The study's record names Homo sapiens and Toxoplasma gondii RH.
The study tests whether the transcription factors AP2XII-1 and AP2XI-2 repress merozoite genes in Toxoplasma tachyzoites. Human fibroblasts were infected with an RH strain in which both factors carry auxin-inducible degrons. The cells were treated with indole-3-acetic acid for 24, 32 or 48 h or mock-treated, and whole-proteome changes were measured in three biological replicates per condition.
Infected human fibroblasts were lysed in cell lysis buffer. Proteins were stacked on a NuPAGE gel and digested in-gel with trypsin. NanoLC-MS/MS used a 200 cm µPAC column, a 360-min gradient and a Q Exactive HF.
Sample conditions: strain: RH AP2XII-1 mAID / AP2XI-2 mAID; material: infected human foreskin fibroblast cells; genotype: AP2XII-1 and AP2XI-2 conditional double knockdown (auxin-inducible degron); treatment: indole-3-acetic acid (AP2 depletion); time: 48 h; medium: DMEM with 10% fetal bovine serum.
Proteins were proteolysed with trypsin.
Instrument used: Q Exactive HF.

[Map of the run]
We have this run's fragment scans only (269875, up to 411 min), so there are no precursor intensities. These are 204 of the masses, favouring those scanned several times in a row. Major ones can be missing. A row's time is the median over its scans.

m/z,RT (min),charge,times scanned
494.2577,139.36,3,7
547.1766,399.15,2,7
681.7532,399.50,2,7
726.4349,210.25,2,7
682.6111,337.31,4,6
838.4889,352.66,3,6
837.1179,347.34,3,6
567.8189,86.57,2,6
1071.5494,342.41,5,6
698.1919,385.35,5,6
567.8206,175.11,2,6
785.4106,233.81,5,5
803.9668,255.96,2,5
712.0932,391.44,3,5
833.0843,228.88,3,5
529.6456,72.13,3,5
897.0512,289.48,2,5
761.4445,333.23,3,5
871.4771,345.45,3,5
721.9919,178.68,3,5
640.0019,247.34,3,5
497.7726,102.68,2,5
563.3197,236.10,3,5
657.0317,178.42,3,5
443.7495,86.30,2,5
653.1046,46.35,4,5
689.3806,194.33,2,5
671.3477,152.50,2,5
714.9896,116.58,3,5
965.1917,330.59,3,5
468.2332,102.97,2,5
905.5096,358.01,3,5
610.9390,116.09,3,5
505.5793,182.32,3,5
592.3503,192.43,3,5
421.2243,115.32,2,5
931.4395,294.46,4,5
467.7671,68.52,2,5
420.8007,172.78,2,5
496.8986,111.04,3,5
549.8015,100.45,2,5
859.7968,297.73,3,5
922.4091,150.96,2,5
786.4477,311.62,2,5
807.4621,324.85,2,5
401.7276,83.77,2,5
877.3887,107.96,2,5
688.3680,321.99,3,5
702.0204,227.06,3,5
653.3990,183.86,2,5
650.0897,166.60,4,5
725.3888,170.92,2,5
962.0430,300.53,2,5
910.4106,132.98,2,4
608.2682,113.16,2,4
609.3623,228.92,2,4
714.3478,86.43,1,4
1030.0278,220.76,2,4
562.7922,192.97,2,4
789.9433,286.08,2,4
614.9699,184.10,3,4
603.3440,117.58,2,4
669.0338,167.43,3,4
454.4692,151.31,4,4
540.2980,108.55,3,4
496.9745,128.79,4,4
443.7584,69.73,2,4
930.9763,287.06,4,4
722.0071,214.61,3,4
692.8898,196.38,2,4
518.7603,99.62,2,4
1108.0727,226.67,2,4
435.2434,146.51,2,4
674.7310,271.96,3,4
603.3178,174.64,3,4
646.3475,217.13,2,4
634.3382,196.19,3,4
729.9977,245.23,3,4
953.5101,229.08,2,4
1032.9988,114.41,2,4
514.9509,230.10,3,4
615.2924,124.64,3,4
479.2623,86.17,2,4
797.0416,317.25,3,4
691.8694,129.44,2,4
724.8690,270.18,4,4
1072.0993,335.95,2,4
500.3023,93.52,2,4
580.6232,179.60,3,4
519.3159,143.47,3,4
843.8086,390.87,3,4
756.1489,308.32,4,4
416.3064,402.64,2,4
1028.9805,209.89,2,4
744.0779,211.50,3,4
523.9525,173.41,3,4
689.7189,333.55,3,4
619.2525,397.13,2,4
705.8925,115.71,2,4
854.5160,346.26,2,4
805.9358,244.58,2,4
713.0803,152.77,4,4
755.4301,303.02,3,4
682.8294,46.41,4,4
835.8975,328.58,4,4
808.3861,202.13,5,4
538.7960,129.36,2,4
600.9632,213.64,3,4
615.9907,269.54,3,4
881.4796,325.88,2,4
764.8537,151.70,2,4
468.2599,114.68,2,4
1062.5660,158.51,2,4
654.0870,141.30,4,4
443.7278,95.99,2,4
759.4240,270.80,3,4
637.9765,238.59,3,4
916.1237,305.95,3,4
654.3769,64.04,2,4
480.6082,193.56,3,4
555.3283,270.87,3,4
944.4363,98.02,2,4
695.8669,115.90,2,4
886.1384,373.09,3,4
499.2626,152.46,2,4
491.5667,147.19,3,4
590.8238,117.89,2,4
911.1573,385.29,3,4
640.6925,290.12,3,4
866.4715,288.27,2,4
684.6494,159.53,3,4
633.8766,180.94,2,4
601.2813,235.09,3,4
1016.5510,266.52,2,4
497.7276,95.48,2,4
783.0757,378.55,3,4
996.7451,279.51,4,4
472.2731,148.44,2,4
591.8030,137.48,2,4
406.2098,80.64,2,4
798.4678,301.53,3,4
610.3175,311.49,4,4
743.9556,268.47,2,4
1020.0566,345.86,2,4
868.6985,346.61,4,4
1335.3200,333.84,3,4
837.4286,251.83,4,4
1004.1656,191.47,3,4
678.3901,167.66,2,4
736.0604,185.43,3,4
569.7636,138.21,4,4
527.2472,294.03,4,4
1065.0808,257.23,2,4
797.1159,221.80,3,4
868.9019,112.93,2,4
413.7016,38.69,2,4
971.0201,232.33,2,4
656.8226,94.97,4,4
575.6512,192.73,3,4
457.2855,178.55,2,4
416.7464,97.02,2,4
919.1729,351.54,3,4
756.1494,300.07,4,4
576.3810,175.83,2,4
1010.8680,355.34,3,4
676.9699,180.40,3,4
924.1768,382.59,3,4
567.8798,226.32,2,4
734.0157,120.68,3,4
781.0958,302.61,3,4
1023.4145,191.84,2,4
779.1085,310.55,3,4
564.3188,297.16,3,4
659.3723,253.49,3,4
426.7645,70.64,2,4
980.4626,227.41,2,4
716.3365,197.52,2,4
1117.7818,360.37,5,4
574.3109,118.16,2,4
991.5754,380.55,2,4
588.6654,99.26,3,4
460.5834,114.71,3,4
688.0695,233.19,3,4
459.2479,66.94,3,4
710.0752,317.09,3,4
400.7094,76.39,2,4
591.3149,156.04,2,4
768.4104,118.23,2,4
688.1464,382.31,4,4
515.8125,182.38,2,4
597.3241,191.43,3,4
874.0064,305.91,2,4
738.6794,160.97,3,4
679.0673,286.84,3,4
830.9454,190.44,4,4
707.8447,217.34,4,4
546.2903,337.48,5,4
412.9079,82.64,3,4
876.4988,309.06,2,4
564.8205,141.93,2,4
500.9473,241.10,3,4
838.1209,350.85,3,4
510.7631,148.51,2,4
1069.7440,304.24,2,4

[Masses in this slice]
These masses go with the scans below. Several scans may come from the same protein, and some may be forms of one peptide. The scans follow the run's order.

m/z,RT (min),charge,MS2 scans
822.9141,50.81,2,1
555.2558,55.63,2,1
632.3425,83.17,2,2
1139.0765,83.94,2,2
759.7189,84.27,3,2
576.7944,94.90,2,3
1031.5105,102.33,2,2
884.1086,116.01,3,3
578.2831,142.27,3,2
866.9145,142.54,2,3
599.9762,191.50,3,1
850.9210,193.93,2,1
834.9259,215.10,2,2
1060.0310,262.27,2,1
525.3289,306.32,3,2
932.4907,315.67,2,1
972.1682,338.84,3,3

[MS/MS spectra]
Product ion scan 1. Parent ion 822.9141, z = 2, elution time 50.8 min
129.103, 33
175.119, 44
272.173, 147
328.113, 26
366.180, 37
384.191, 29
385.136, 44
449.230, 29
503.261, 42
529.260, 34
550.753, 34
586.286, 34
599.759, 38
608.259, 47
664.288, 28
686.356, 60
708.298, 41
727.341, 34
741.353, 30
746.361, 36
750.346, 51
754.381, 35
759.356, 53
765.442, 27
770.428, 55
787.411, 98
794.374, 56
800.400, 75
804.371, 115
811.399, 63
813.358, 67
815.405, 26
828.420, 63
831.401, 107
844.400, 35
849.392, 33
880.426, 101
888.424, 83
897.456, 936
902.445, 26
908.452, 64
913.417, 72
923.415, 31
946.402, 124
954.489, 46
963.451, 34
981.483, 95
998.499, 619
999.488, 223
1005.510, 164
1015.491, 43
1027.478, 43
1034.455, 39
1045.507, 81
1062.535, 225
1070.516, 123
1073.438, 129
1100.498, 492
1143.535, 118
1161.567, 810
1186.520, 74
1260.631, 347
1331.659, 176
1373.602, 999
Match: GPSAAVYTPPQGGTQGR at M+1 - 90%
Peaks accounted for:
y(1): 175.119
b(5)-H2O: 366.180
b(5): 384.191
y(9)^2: 449.230
y(8): 800.400
y(9)-NH3: 880.426
y(9): 897.456
y(10)-NH3: 981.483
y(10): 998.499
y(11)-H2O: 1143.535
y(11): 1161.567
y(12): 1260.631
y(13): 1331.659

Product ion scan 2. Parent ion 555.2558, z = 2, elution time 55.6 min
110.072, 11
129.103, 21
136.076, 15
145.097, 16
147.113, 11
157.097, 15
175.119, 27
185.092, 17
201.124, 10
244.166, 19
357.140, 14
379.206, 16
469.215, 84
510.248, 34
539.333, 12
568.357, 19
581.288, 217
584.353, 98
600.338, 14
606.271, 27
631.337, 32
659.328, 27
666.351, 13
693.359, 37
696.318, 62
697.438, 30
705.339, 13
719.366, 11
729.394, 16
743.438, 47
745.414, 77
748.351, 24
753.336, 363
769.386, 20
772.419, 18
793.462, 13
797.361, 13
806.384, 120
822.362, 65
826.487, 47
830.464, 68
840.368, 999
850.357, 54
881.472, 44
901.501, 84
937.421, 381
Match: TAPSGDAMFGR - 99%
Peaks accounted for:
a(2): 145.097
internal PS-CO: 157.097
y(1): 175.119
internal PS: 185.092
internal PSGD: 357.140
y(3): 379.206
y(9)^2: 469.215
y(4): 510.248
y(5): 581.288
y(6): 696.318
y(7): 753.336
y(8)-H2O: 822.362
y(8): 840.368
y(9): 937.421

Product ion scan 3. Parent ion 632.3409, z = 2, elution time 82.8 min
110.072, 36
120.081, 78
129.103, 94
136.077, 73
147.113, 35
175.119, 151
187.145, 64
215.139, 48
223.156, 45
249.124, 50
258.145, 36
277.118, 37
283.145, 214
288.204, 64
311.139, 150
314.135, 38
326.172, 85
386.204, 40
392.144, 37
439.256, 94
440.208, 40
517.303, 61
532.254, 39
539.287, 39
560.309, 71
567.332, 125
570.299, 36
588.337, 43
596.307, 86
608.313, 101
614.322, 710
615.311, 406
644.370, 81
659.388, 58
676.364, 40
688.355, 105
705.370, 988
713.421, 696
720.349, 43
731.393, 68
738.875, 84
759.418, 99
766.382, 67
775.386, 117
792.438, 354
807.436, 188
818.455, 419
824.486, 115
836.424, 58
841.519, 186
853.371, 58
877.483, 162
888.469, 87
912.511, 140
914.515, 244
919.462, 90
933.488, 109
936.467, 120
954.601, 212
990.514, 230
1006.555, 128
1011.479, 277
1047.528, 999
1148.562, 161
Match: LTGGDLPSFAQR at M+2 - 90%
Peaks accounted for:
imm F: 120.081
y(1): 175.119
a(2): 187.145
b(2): 215.139
internal DLP: 326.172
b(6)-H2O: 539.287
y(5): 608.313
y(6): 705.370
y(7): 818.455
y(8): 933.488
y(9): 990.514
y(10): 1047.528
y(11): 1148.562

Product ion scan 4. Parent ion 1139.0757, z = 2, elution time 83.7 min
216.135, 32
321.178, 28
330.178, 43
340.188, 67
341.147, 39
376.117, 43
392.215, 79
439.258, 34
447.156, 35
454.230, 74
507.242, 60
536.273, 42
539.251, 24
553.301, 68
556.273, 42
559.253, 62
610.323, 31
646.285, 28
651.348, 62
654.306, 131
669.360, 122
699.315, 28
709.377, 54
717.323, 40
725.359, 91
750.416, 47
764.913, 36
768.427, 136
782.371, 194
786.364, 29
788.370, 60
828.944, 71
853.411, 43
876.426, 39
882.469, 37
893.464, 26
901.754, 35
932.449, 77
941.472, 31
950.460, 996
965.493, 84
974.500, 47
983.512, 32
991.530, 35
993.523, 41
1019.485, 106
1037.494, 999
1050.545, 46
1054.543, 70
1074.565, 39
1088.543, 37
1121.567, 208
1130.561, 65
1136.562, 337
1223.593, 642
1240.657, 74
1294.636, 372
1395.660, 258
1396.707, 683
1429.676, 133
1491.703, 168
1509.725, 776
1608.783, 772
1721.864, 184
Match: SKNPEIVNTASVSPAGAFDASSK - 99%
Peaks accounted for:
b(2): 216.135
y(3): 321.178
b(3): 330.178
internal PEI: 340.188
internal NPE: 341.147
y(4): 392.215
internal PEIV: 439.258
internal NPEI: 454.230
y(5): 507.242
b(5)-NH3: 539.251
internal PEIVN: 553.301
b(5): 556.273
internal PAGAFD: 559.253
b(6)-H2O: 651.348
y(6): 654.306
b(6): 669.360
b(7)-H2O: 750.416
b(7): 768.427
y(8): 782.371
y(9): 853.411
b(8): 882.469
y(10)-H2O: 932.449
y(10): 950.460
y(20)^2: 974.500
b(9): 983.512
y(11)-H2O: 1019.485
y(11): 1037.494
parent-NH3^2: 1130.561
y(12): 1136.562
y(13): 1223.593
b(12): 1240.657
y(14): 1294.636
y(16)-H2O: 1491.703
y(16): 1509.725
y(17): 1608.783
y(18): 1721.864

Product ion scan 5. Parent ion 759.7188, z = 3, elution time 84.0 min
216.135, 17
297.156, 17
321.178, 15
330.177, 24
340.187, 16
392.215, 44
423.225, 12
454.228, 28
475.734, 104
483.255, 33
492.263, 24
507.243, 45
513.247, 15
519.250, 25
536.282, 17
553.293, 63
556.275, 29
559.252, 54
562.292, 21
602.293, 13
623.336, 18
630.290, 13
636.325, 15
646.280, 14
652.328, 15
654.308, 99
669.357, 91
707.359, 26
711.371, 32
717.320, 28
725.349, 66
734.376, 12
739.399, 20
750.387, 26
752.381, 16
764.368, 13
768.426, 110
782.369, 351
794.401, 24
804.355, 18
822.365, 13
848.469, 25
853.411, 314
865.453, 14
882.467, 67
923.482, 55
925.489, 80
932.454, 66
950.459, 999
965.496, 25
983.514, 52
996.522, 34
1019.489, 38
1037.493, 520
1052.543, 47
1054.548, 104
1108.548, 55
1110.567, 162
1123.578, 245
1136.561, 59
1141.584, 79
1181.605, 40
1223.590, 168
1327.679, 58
Same neutral mass as scan 4, in a different charge state and at about the same time. Recurring here: scan 4's y(5), y(6), y(8), y(9), y(10), y(11), y(12) and y(13).
Match: SKNPEIVNTASVSPAGAFDASSK - 99%
Peaks accounted for:
b(2): 216.135
internal PAGA: 297.156
y(3): 321.178
b(3): 330.177
internal PEI: 340.187
y(4): 392.215
internal NPEI: 454.228
y(10)^2: 475.734
b(9)-H2O^2: 483.255
b(9)^2: 492.263
y(5): 507.243
y(11)^2: 519.250
b(5): 556.275
internal PAGAFD: 559.252
b(11)-H2O^2: 562.292
b(6)-NH3: 652.328
y(6): 654.308
b(6): 669.357
y(7): 725.349
y(8)-H2O: 764.368
b(7): 768.426
y(8): 782.369
y(9): 853.411
b(8)-NH3: 865.453
b(8): 882.467
y(10)-H2O: 932.454
y(10): 950.459
b(9)-H2O: 965.496
b(9): 983.514
y(11)-H2O: 1019.489
y(11): 1037.493
b(10): 1054.548
b(11)-H2O: 1123.578
y(12): 1136.561
b(11): 1141.584
y(13): 1223.590
b(13): 1327.679

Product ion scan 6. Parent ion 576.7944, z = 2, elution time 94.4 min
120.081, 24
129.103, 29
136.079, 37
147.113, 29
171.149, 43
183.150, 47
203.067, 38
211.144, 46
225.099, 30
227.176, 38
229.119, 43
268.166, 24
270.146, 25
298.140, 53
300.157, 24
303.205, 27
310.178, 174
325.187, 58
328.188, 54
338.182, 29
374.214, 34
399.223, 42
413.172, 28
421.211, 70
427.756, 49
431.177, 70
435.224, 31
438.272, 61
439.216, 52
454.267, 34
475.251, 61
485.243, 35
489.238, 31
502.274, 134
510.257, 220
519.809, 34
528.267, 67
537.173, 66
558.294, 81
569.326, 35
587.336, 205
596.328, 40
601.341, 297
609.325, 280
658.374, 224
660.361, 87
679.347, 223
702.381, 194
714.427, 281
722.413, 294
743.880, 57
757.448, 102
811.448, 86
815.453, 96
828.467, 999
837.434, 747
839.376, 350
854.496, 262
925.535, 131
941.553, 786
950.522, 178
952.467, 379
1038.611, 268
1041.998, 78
Match: DSLDIVAEYK - 99%
Peaks accounted for:
y(1)-H2O: 129.103
imm Y: 136.079
y(1): 147.113
b(2): 203.067
b(3)-H2O: 298.140
internal VAE: 300.157
y(2): 310.178
internal DIV: 328.188
internal DIVA: 399.223
b(4)-H2O: 413.172
y(3)-H2O: 421.211
b(4): 431.177
y(3): 439.216
y(4): 510.257
y(5): 609.325
y(6): 722.413
y(7): 837.434
y(8): 950.522
Likely interfering peptide: LLAPVAPTLEK [z=2] - b(2) 227.176, y(6) 658.374, y(7) 757.448, y(8) 854.496, y(9) 925.535

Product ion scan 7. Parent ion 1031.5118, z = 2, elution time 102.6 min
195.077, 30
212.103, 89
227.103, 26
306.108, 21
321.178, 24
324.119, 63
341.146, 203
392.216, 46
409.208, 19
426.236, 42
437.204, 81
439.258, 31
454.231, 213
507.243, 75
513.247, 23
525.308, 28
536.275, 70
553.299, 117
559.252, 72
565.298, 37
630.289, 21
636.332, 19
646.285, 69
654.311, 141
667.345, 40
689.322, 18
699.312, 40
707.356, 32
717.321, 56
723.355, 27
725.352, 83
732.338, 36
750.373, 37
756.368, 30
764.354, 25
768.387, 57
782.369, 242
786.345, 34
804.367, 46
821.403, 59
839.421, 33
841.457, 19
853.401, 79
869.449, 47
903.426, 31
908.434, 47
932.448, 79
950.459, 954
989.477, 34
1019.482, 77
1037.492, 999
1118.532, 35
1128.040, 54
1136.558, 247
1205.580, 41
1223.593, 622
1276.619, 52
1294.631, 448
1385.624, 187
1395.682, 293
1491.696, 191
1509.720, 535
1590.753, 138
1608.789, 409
Against scan 5, the neutral mass is about 215.13 Da lighter. The peaks in common include that scan's y(6), y(7), y(8), y(9), y(10), y(11), y(12) and y(13). Shifted by that mass: scan 5's b(5) to 341.146 (b(3) here), b(6) to 454.231 (b(4) here), b(7) to 553.299 (b(5) here), b(8) to 667.345 (b(6) here), b(9) to 768.387 (b(7) here).
Match: NPEIVNTASVSPAGAFDASSK - 99%
Peaks accounted for:
b(2)-NH3: 195.077
b(2): 212.103
internal PE: 227.103
y(3): 321.178
b(3)-NH3: 324.119
b(3): 341.146
y(4): 392.216
a(4): 426.236
b(4)-NH3: 437.204
internal PEIV: 439.258
b(4): 454.231
y(5): 507.243
a(5): 525.308
b(5)-NH3: 536.275
b(5): 553.299
internal PAGAFD: 559.252
y(6): 654.311
b(6): 667.345
y(7): 725.352
b(7)-H2O: 750.373
y(8)-H2O: 764.354
b(7): 768.387
y(8): 782.369
b(8): 839.421
y(9): 853.401
y(10)-H2O: 932.448
y(10): 950.459
y(11)-H2O: 1019.482
y(11): 1037.492
y(12): 1136.558
y(13)-H2O: 1205.580
y(13): 1223.593
y(14)-H2O: 1276.619
y(14): 1294.631
y(15): 1395.682
y(16): 1509.720
y(17): 1608.789

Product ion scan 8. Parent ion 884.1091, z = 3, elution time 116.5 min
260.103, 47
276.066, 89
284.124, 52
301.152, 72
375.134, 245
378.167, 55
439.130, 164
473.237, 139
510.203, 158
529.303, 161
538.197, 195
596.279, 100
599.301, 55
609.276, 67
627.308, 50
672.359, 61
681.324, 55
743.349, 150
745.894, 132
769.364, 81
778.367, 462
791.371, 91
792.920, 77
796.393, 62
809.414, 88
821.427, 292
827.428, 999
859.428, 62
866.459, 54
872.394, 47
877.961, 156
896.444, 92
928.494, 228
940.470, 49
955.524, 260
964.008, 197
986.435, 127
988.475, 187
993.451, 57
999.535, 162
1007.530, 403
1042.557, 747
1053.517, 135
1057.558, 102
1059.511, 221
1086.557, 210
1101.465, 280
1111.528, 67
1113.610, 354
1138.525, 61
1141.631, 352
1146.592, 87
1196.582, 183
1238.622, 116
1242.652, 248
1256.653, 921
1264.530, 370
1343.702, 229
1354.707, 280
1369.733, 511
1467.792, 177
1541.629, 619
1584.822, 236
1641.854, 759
Match: VC[Carbamidomethyl]DYVSATIGSQIDVSKPSNPDAVK - 99%
Peaks accounted for:
b(2): 260.103
internal C[Carbamidomethyl]D: 276.066
internal PDA: 284.124
b(3): 375.134
internal DYV: 378.167
internal C[Carbamidomethyl]DY: 439.130
a(4): 510.203
y(5): 529.303
b(4): 538.197
y(15)^2: 792.920
y(8)-H2O: 809.414
y(16)^2: 821.427
y(8): 827.428
y(17)^2: 877.961
y(18)^2: 928.494
y(9): 955.524
y(19)^2: 964.008
y(20)^2: 1007.530
y(10): 1042.557
y(11): 1141.631
y(12)-H2O: 1238.622
y(12): 1256.653
y(13): 1369.733
y(15): 1584.822
y(16): 1641.854

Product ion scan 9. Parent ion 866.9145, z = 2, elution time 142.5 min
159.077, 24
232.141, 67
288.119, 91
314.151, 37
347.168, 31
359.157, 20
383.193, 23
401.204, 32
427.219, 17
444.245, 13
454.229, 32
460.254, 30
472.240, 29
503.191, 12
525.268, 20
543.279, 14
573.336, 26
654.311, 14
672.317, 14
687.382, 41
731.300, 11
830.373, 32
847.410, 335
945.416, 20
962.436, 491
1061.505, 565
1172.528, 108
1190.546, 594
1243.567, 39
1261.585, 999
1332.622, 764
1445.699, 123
Match: SAELAAEVDC[Carbamidomethyl]NLLDGR - 99%
Peaks accounted for:
b(2): 159.077
y(2): 232.141
b(3): 288.119
y(3): 347.168
b(4)-H2O: 383.193
b(4): 401.204
a(5): 444.245
b(5)-H2O: 454.229
y(4): 460.254
b(5): 472.240
internal DC[Carbamidomethyl]NL: 503.191
b(6)-H2O: 525.268
b(6): 543.279
y(5): 573.336
b(7)-H2O: 654.311
b(7): 672.317
y(6): 687.382
y(7): 847.410
y(8)-NH3: 945.416
y(8): 962.436
y(9): 1061.505
y(10)-H2O: 1172.528
y(10): 1190.546
y(11)-H2O: 1243.567
y(11): 1261.585
y(12): 1332.622
y(13): 1445.699

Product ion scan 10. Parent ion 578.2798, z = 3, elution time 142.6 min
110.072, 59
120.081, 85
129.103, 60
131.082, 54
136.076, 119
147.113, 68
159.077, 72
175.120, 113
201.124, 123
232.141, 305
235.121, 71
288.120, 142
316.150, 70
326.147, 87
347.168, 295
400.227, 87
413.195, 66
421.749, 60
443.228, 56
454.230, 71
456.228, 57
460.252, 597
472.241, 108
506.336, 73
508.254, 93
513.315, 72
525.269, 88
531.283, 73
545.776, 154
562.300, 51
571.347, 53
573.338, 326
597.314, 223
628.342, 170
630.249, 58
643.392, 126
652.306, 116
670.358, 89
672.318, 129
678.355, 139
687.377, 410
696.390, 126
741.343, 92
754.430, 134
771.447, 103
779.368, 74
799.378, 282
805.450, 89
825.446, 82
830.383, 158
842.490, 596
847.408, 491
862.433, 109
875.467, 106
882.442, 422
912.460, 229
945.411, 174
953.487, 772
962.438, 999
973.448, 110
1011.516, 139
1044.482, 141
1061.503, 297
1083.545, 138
Same neutral mass as scan 9, in a different charge state and at about the same time. Shared peaks include scan 9's y(2), y(3), y(4), y(5), y(6), y(7), y(8) and y(9).
Match: SAELAAEVDC[Carbamidomethyl]NLLDGR - 99%
Peaks accounted for:
a(2): 131.082
b(2): 159.077
y(1): 175.120
y(2): 232.141
b(3): 288.120
y(3): 347.168
y(4)-NH3: 443.228
b(5)-H2O: 454.230
y(4): 460.252
b(5): 472.241
b(6)-H2O: 525.269
y(5): 573.338
y(6)-NH3: 670.358
b(7): 672.318
y(6): 687.377
y(14)-NH3^2: 779.368
y(7)-NH3: 830.383
y(7): 847.408
y(8)-NH3: 945.411
y(8): 962.438
y(9)-NH3: 1044.482
y(9): 1061.503

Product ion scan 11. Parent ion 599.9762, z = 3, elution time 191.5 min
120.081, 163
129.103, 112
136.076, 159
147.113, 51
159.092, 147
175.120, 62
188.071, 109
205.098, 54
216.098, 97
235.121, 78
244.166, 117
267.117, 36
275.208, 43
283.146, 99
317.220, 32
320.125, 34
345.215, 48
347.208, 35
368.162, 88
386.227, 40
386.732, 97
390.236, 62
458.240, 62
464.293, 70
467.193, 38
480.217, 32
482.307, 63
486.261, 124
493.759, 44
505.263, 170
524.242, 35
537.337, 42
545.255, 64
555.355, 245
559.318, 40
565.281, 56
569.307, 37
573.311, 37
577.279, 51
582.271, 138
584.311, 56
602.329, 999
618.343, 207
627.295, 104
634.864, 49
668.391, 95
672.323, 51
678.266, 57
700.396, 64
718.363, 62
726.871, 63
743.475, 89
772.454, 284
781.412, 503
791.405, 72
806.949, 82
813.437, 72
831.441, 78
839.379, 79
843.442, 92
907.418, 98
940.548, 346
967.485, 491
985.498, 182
Match: TNIQFGGLWYLN[Deamidated]DKK - 98%
Peaks accounted for:
imm F: 120.081
y(1)-H2O: 129.103
imm Y: 136.076
y(1): 147.113
imm W: 159.092
b(2): 216.098
y(2): 275.208
y(3): 390.236
y(4): 505.263
y(9)^2: 569.307
y(5): 618.343
y(12)-NH3^2: 726.871
y(6): 781.412
b(8)-H2O: 813.437
b(8): 831.441
y(7): 967.485

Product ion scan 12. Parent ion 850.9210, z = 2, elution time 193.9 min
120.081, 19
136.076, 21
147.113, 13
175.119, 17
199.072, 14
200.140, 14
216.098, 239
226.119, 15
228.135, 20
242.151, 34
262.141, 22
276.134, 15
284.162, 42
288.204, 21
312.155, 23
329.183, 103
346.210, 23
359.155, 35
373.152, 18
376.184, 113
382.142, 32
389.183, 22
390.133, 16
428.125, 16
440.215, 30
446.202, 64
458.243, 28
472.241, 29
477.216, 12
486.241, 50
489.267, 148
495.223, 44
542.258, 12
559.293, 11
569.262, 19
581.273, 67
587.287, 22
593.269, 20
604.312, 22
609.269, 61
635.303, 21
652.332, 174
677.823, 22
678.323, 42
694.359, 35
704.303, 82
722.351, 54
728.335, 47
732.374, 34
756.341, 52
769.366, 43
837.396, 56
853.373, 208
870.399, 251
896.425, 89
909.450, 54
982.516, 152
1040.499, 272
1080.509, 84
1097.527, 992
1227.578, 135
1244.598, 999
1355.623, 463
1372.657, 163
Against scan 11, this peptide measures about 97.08 Da lighter. The peaks in common include scan 11's b(2) and y(1). Shifted by that mass: scan 11's y(7) to 870.399 (y(6) here).
Match: TNIQFGGLW[Dioxidation]YLNDK - 90%
Peaks accounted for:
imm F: 120.081
imm Y: 136.076
y(1): 147.113
b(2)-NH3: 199.072
internal NI-CO: 200.140
b(2): 216.098
internal NI: 228.135
internal IQ: 242.151
y(2): 262.141
internal QF: 276.134
b(3)-NH3: 312.155
b(3): 329.183
y(3)-NH3: 359.155
y(3): 376.184
internal W[Dioxidation]Y: 382.142
internal GLW[Dioxidation]: 389.183
b(4)-NH3: 440.215
internal GGLW[Dioxidation]: 446.202
y(4)-NH3: 472.241
y(4): 489.267
internal LW[Dioxidation]Y: 495.223
b(5)-NH3: 587.287
b(5): 604.312
internal W[Dioxidation]YLN: 609.269
y(5)-NH3: 635.303
y(5): 652.332
y(11)-H2O^2: 677.823
y(11)-NH3^2: 678.323
y(6)-NH3: 853.373
y(6): 870.399
y(8): 1040.499
y(9)-NH3: 1080.509
y(9): 1097.527
y(10)-NH3: 1227.578
y(10): 1244.598
y(11)-NH3: 1355.623
y(11): 1372.657

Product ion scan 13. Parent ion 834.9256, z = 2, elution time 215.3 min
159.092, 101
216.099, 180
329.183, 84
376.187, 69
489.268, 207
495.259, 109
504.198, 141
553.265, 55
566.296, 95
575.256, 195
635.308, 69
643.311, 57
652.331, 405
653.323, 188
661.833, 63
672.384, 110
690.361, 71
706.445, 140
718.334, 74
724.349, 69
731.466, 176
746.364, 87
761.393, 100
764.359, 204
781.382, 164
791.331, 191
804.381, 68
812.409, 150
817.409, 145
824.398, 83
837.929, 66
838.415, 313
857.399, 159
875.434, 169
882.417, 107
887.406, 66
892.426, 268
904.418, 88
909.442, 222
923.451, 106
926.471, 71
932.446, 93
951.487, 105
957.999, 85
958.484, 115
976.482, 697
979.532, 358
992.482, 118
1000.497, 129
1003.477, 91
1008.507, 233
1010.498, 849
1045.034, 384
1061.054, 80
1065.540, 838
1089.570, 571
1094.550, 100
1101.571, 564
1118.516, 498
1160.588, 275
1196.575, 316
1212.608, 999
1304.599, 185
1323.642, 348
Compared with scan 12, this peptide measures about 31.99 Da lighter. The peaks in common include scan 12's b(2), b(3), y(3), y(4) and y(5). Moved by the same mass: scan 12's y(6) to 838.415, y(9) to 1065.540, y(10) to 1212.608.
Match: TNIQFGGLWYLNDK - 99%
Peaks accounted for:
imm W: 159.092
b(2): 216.099
b(3): 329.183
y(3): 376.187
y(4): 489.268
y(5)-NH3: 635.308
y(5): 652.331
y(11)-H2O^2: 661.833
y(6): 838.415
y(7): 951.487
b(9)-NH3: 1000.497
y(9): 1065.540
y(10): 1212.608
y(11)-NH3: 1323.642

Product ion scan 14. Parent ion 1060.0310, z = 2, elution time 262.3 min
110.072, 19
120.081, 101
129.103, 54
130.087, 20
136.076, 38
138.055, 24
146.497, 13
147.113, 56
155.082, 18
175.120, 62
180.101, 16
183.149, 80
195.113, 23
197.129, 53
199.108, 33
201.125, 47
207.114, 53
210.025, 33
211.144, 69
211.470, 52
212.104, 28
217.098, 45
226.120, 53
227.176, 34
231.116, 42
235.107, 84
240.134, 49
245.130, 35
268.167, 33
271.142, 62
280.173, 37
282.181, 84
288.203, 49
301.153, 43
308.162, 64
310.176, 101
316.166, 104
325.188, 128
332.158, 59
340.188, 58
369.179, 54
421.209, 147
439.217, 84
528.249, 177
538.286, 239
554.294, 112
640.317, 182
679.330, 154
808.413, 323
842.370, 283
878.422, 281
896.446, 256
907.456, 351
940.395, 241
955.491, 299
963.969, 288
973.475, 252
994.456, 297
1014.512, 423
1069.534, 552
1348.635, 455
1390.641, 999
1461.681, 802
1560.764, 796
Match: FSVNPLASSFNFGNVVEYK - 99%
Peaks accounted for:
imm F: 120.081
y(1)-H2O: 129.103
y(1)-NH3: 130.087
imm Y: 136.076
y(1): 147.113
internal PL-CO: 183.149
a(2): 207.114
internal PL: 211.144
internal NP: 212.104
b(2)-H2O: 217.098
b(2): 235.107
internal GNV: 271.142
internal PLA: 282.181
y(2): 310.176
b(3)-H2O: 316.166
internal NPL: 325.188
y(3)-H2O: 421.209
y(3): 439.217
b(5)-NH3: 528.249
y(4): 538.286
y(7): 808.413
y(8): 955.491
y(9): 1069.534
y(12): 1390.641
y(13): 1461.681

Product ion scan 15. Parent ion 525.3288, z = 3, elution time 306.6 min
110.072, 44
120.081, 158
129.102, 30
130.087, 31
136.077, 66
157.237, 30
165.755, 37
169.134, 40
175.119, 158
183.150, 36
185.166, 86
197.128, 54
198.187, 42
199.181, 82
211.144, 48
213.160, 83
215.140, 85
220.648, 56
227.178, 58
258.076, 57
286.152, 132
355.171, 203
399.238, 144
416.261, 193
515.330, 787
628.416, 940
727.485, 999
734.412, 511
Match: IESPPPILVIVLQR - 90%
Peaks accounted for:
y(1): 175.119
internal PI-CO: 183.150
internal LV-CO: 185.166
internal IL-CO: 199.181
internal PI: 211.144
internal LV: 213.160
a(2): 215.140
internal IL: 227.178
y(2)-NH3: 286.152
y(3)-NH3: 399.238
y(3): 416.261
y(4): 515.330
y(5): 628.416
y(6): 727.485
b(7): 734.412

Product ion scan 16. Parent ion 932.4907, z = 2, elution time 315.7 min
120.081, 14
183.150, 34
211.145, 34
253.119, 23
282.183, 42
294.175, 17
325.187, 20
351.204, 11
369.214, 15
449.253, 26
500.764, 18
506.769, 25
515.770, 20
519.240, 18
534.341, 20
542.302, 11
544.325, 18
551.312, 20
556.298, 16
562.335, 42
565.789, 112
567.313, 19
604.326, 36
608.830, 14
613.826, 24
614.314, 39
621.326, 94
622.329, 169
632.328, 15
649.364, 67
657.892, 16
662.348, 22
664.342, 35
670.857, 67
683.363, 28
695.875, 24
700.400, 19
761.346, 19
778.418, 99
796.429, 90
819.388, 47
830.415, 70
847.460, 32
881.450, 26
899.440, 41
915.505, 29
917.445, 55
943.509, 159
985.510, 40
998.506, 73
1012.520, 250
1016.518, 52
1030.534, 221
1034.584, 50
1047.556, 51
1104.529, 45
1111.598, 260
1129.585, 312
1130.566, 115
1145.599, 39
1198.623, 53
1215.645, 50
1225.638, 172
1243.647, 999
Match: LPTIHSFFSVNPLASSF - 99%
Peaks accounted for:
imm F: 120.081
a(2): 183.150
b(2): 211.145
y(2): 253.119
internal PLA: 282.183
b(3)-H2O: 294.175
internal NPL: 325.187
internal PLAS: 369.214
internal PTIH: 449.253
b(9)-H2O^2: 506.769
b(9)^2: 515.770
a(5): 534.341
b(5)-H2O: 544.325
b(10)-H2O^2: 556.298
b(5): 562.335
b(11)-NH3^2: 613.826
y(6): 621.326
b(11)^2: 622.329
b(6): 649.364
b(12)-NH3^2: 662.348
b(12)^2: 670.857
b(7)-H2O: 778.418
b(7): 796.429
a(8): 915.505
b(8): 943.509
b(9)-H2O: 1012.520
b(9): 1030.534
b(10)-H2O: 1111.598
b(10): 1129.585
a(11): 1215.645
b(11)-H2O: 1225.638
b(11): 1243.647

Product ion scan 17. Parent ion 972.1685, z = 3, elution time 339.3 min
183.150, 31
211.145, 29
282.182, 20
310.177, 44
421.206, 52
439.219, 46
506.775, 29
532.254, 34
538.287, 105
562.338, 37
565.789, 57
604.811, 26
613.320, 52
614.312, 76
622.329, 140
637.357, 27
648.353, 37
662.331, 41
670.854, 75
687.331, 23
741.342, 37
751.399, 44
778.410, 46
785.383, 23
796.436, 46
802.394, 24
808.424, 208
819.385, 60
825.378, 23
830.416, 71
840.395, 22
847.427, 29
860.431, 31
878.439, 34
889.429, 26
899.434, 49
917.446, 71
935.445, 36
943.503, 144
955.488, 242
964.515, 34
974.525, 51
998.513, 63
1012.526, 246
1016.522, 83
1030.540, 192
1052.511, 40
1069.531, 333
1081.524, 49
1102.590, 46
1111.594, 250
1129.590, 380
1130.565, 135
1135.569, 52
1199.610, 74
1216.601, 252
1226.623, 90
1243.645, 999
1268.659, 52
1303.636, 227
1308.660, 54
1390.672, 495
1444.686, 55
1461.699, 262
Relative to scan 14, the neutral mass is about 795.44 Da heavier. Recurring here: that scan's y(2), y(3), y(4), y(7), y(8), y(9), y(12) and y(13). Shifted by that mass: that scan's b(2) to 1030.540 (b(9) here).
Match: LPTIHSFFSVNPLASSFNFGNVVEYK - 99%
Peaks accounted for:
a(2): 183.150
b(2): 211.145
internal PLA: 282.182
y(2): 310.177
y(3)-H2O: 421.206
y(3): 439.219
y(4): 538.287
b(5): 562.338
b(11)-H2O^2: 613.320
b(11)^2: 622.329
y(5): 637.357
b(12)^2: 670.854
y(12)-NH3^2: 687.331
y(6): 751.399
b(7): 796.436
y(7): 808.424
b(8): 943.503
y(8): 955.488
b(9)-H2O: 1012.526
b(9): 1030.540
y(9)-NH3: 1052.511
y(9): 1069.531
b(10)-H2O: 1111.594
b(21)-H2O^2: 1130.565
y(10): 1216.601
b(11)-NH3: 1226.623
b(11): 1243.645
y(11): 1303.636
y(12): 1390.672
y(13)-NH3: 1444.686
y(13): 1461.699

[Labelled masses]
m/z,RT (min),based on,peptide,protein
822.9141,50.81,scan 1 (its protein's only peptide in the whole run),GPSAAVYTPPQGGTQGR at M+1,ubiquitinyl hydrolase 1 (V4ZCL4) (rests on one peptide)
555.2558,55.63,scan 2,TAPSGDAMFGR,Eukaryotic porin protein (B9Q0Q9)
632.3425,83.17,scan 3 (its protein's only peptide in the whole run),LTGGDLPSFAQR at M+2,ubiquitinyl hydrolase 1 (V4ZCL4) (rests on one peptide)
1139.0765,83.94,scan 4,SKNPEIVNTASVSPAGAFDASSK,Eukaryotic porin protein (B9Q0Q9)
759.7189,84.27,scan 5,SKNPEIVNTASVSPAGAFDASSK,Eukaryotic porin protein (B9Q0Q9)
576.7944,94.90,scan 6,DSLDIVAEYK,Eukaryotic porin protein (B9Q0Q9)
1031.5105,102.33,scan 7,NPEIVNTASVSPAGAFDASSK,Eukaryotic porin protein (B9Q0Q9)
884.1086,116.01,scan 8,VC[Carbamidomethyl]DYVSATIGSQIDVSKPSNPDAVK,Eukaryotic porin protein (B9Q0Q9)
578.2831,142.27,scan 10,SAELAAEVDC[Carbamidomethyl]NLLDGR,Eukaryotic porin protein (B9Q0Q9)
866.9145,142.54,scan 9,SAELAAEVDC[Carbamidomethyl]NLLDGR,Eukaryotic porin protein (B9Q0Q9)
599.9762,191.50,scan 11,TNIQFGGLWYLN[Deamidated]DKK,Eukaryotic porin protein (B9Q0Q9)
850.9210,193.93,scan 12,TNIQFGGLW[Dioxidation]YLNDK,Eukaryotic porin protein (B9Q0Q9)
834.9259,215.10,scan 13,TNIQFGGLWYLNDK,Eukaryotic porin protein (B9Q0Q9)
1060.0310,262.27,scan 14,FSVNPLASSFNFGNVVEYK,Eukaryotic porin protein (B9Q0Q9)
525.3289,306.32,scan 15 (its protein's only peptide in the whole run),IESPPPILVIVLQR,ubiquitinyl hydrolase 1 (V4ZCL4) (rests on one peptide)
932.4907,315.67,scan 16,LPTIHSFFSVNPLASSF,Eukaryotic porin protein (B9Q0Q9)
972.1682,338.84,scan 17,LPTIHSFFSVNPLASSFNFGNVVEYK,Eukaryotic porin protein (B9Q0Q9)

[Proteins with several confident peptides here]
- Scans 1, 3 and 15: 3 peptides of ubiquitinyl hydrolase 1 (BN1205_052270, V4ZCL4, Toxoplasma gondii). These scans cover residues 46-62, 237-248 and 523-536 of its 795 residues.
- Scans 2, 4, 5, 6, 7, 8, 9, 10, 11, 12, 13, 14, 16 and 17: 11 peptides of Eukaryotic porin protein (BN1205_049600, B9Q0Q9, Toxoplasma gondii). These scans cover residues 33-55, 105-140, 181-191, 205-235 and 257-281 of its 290 residues.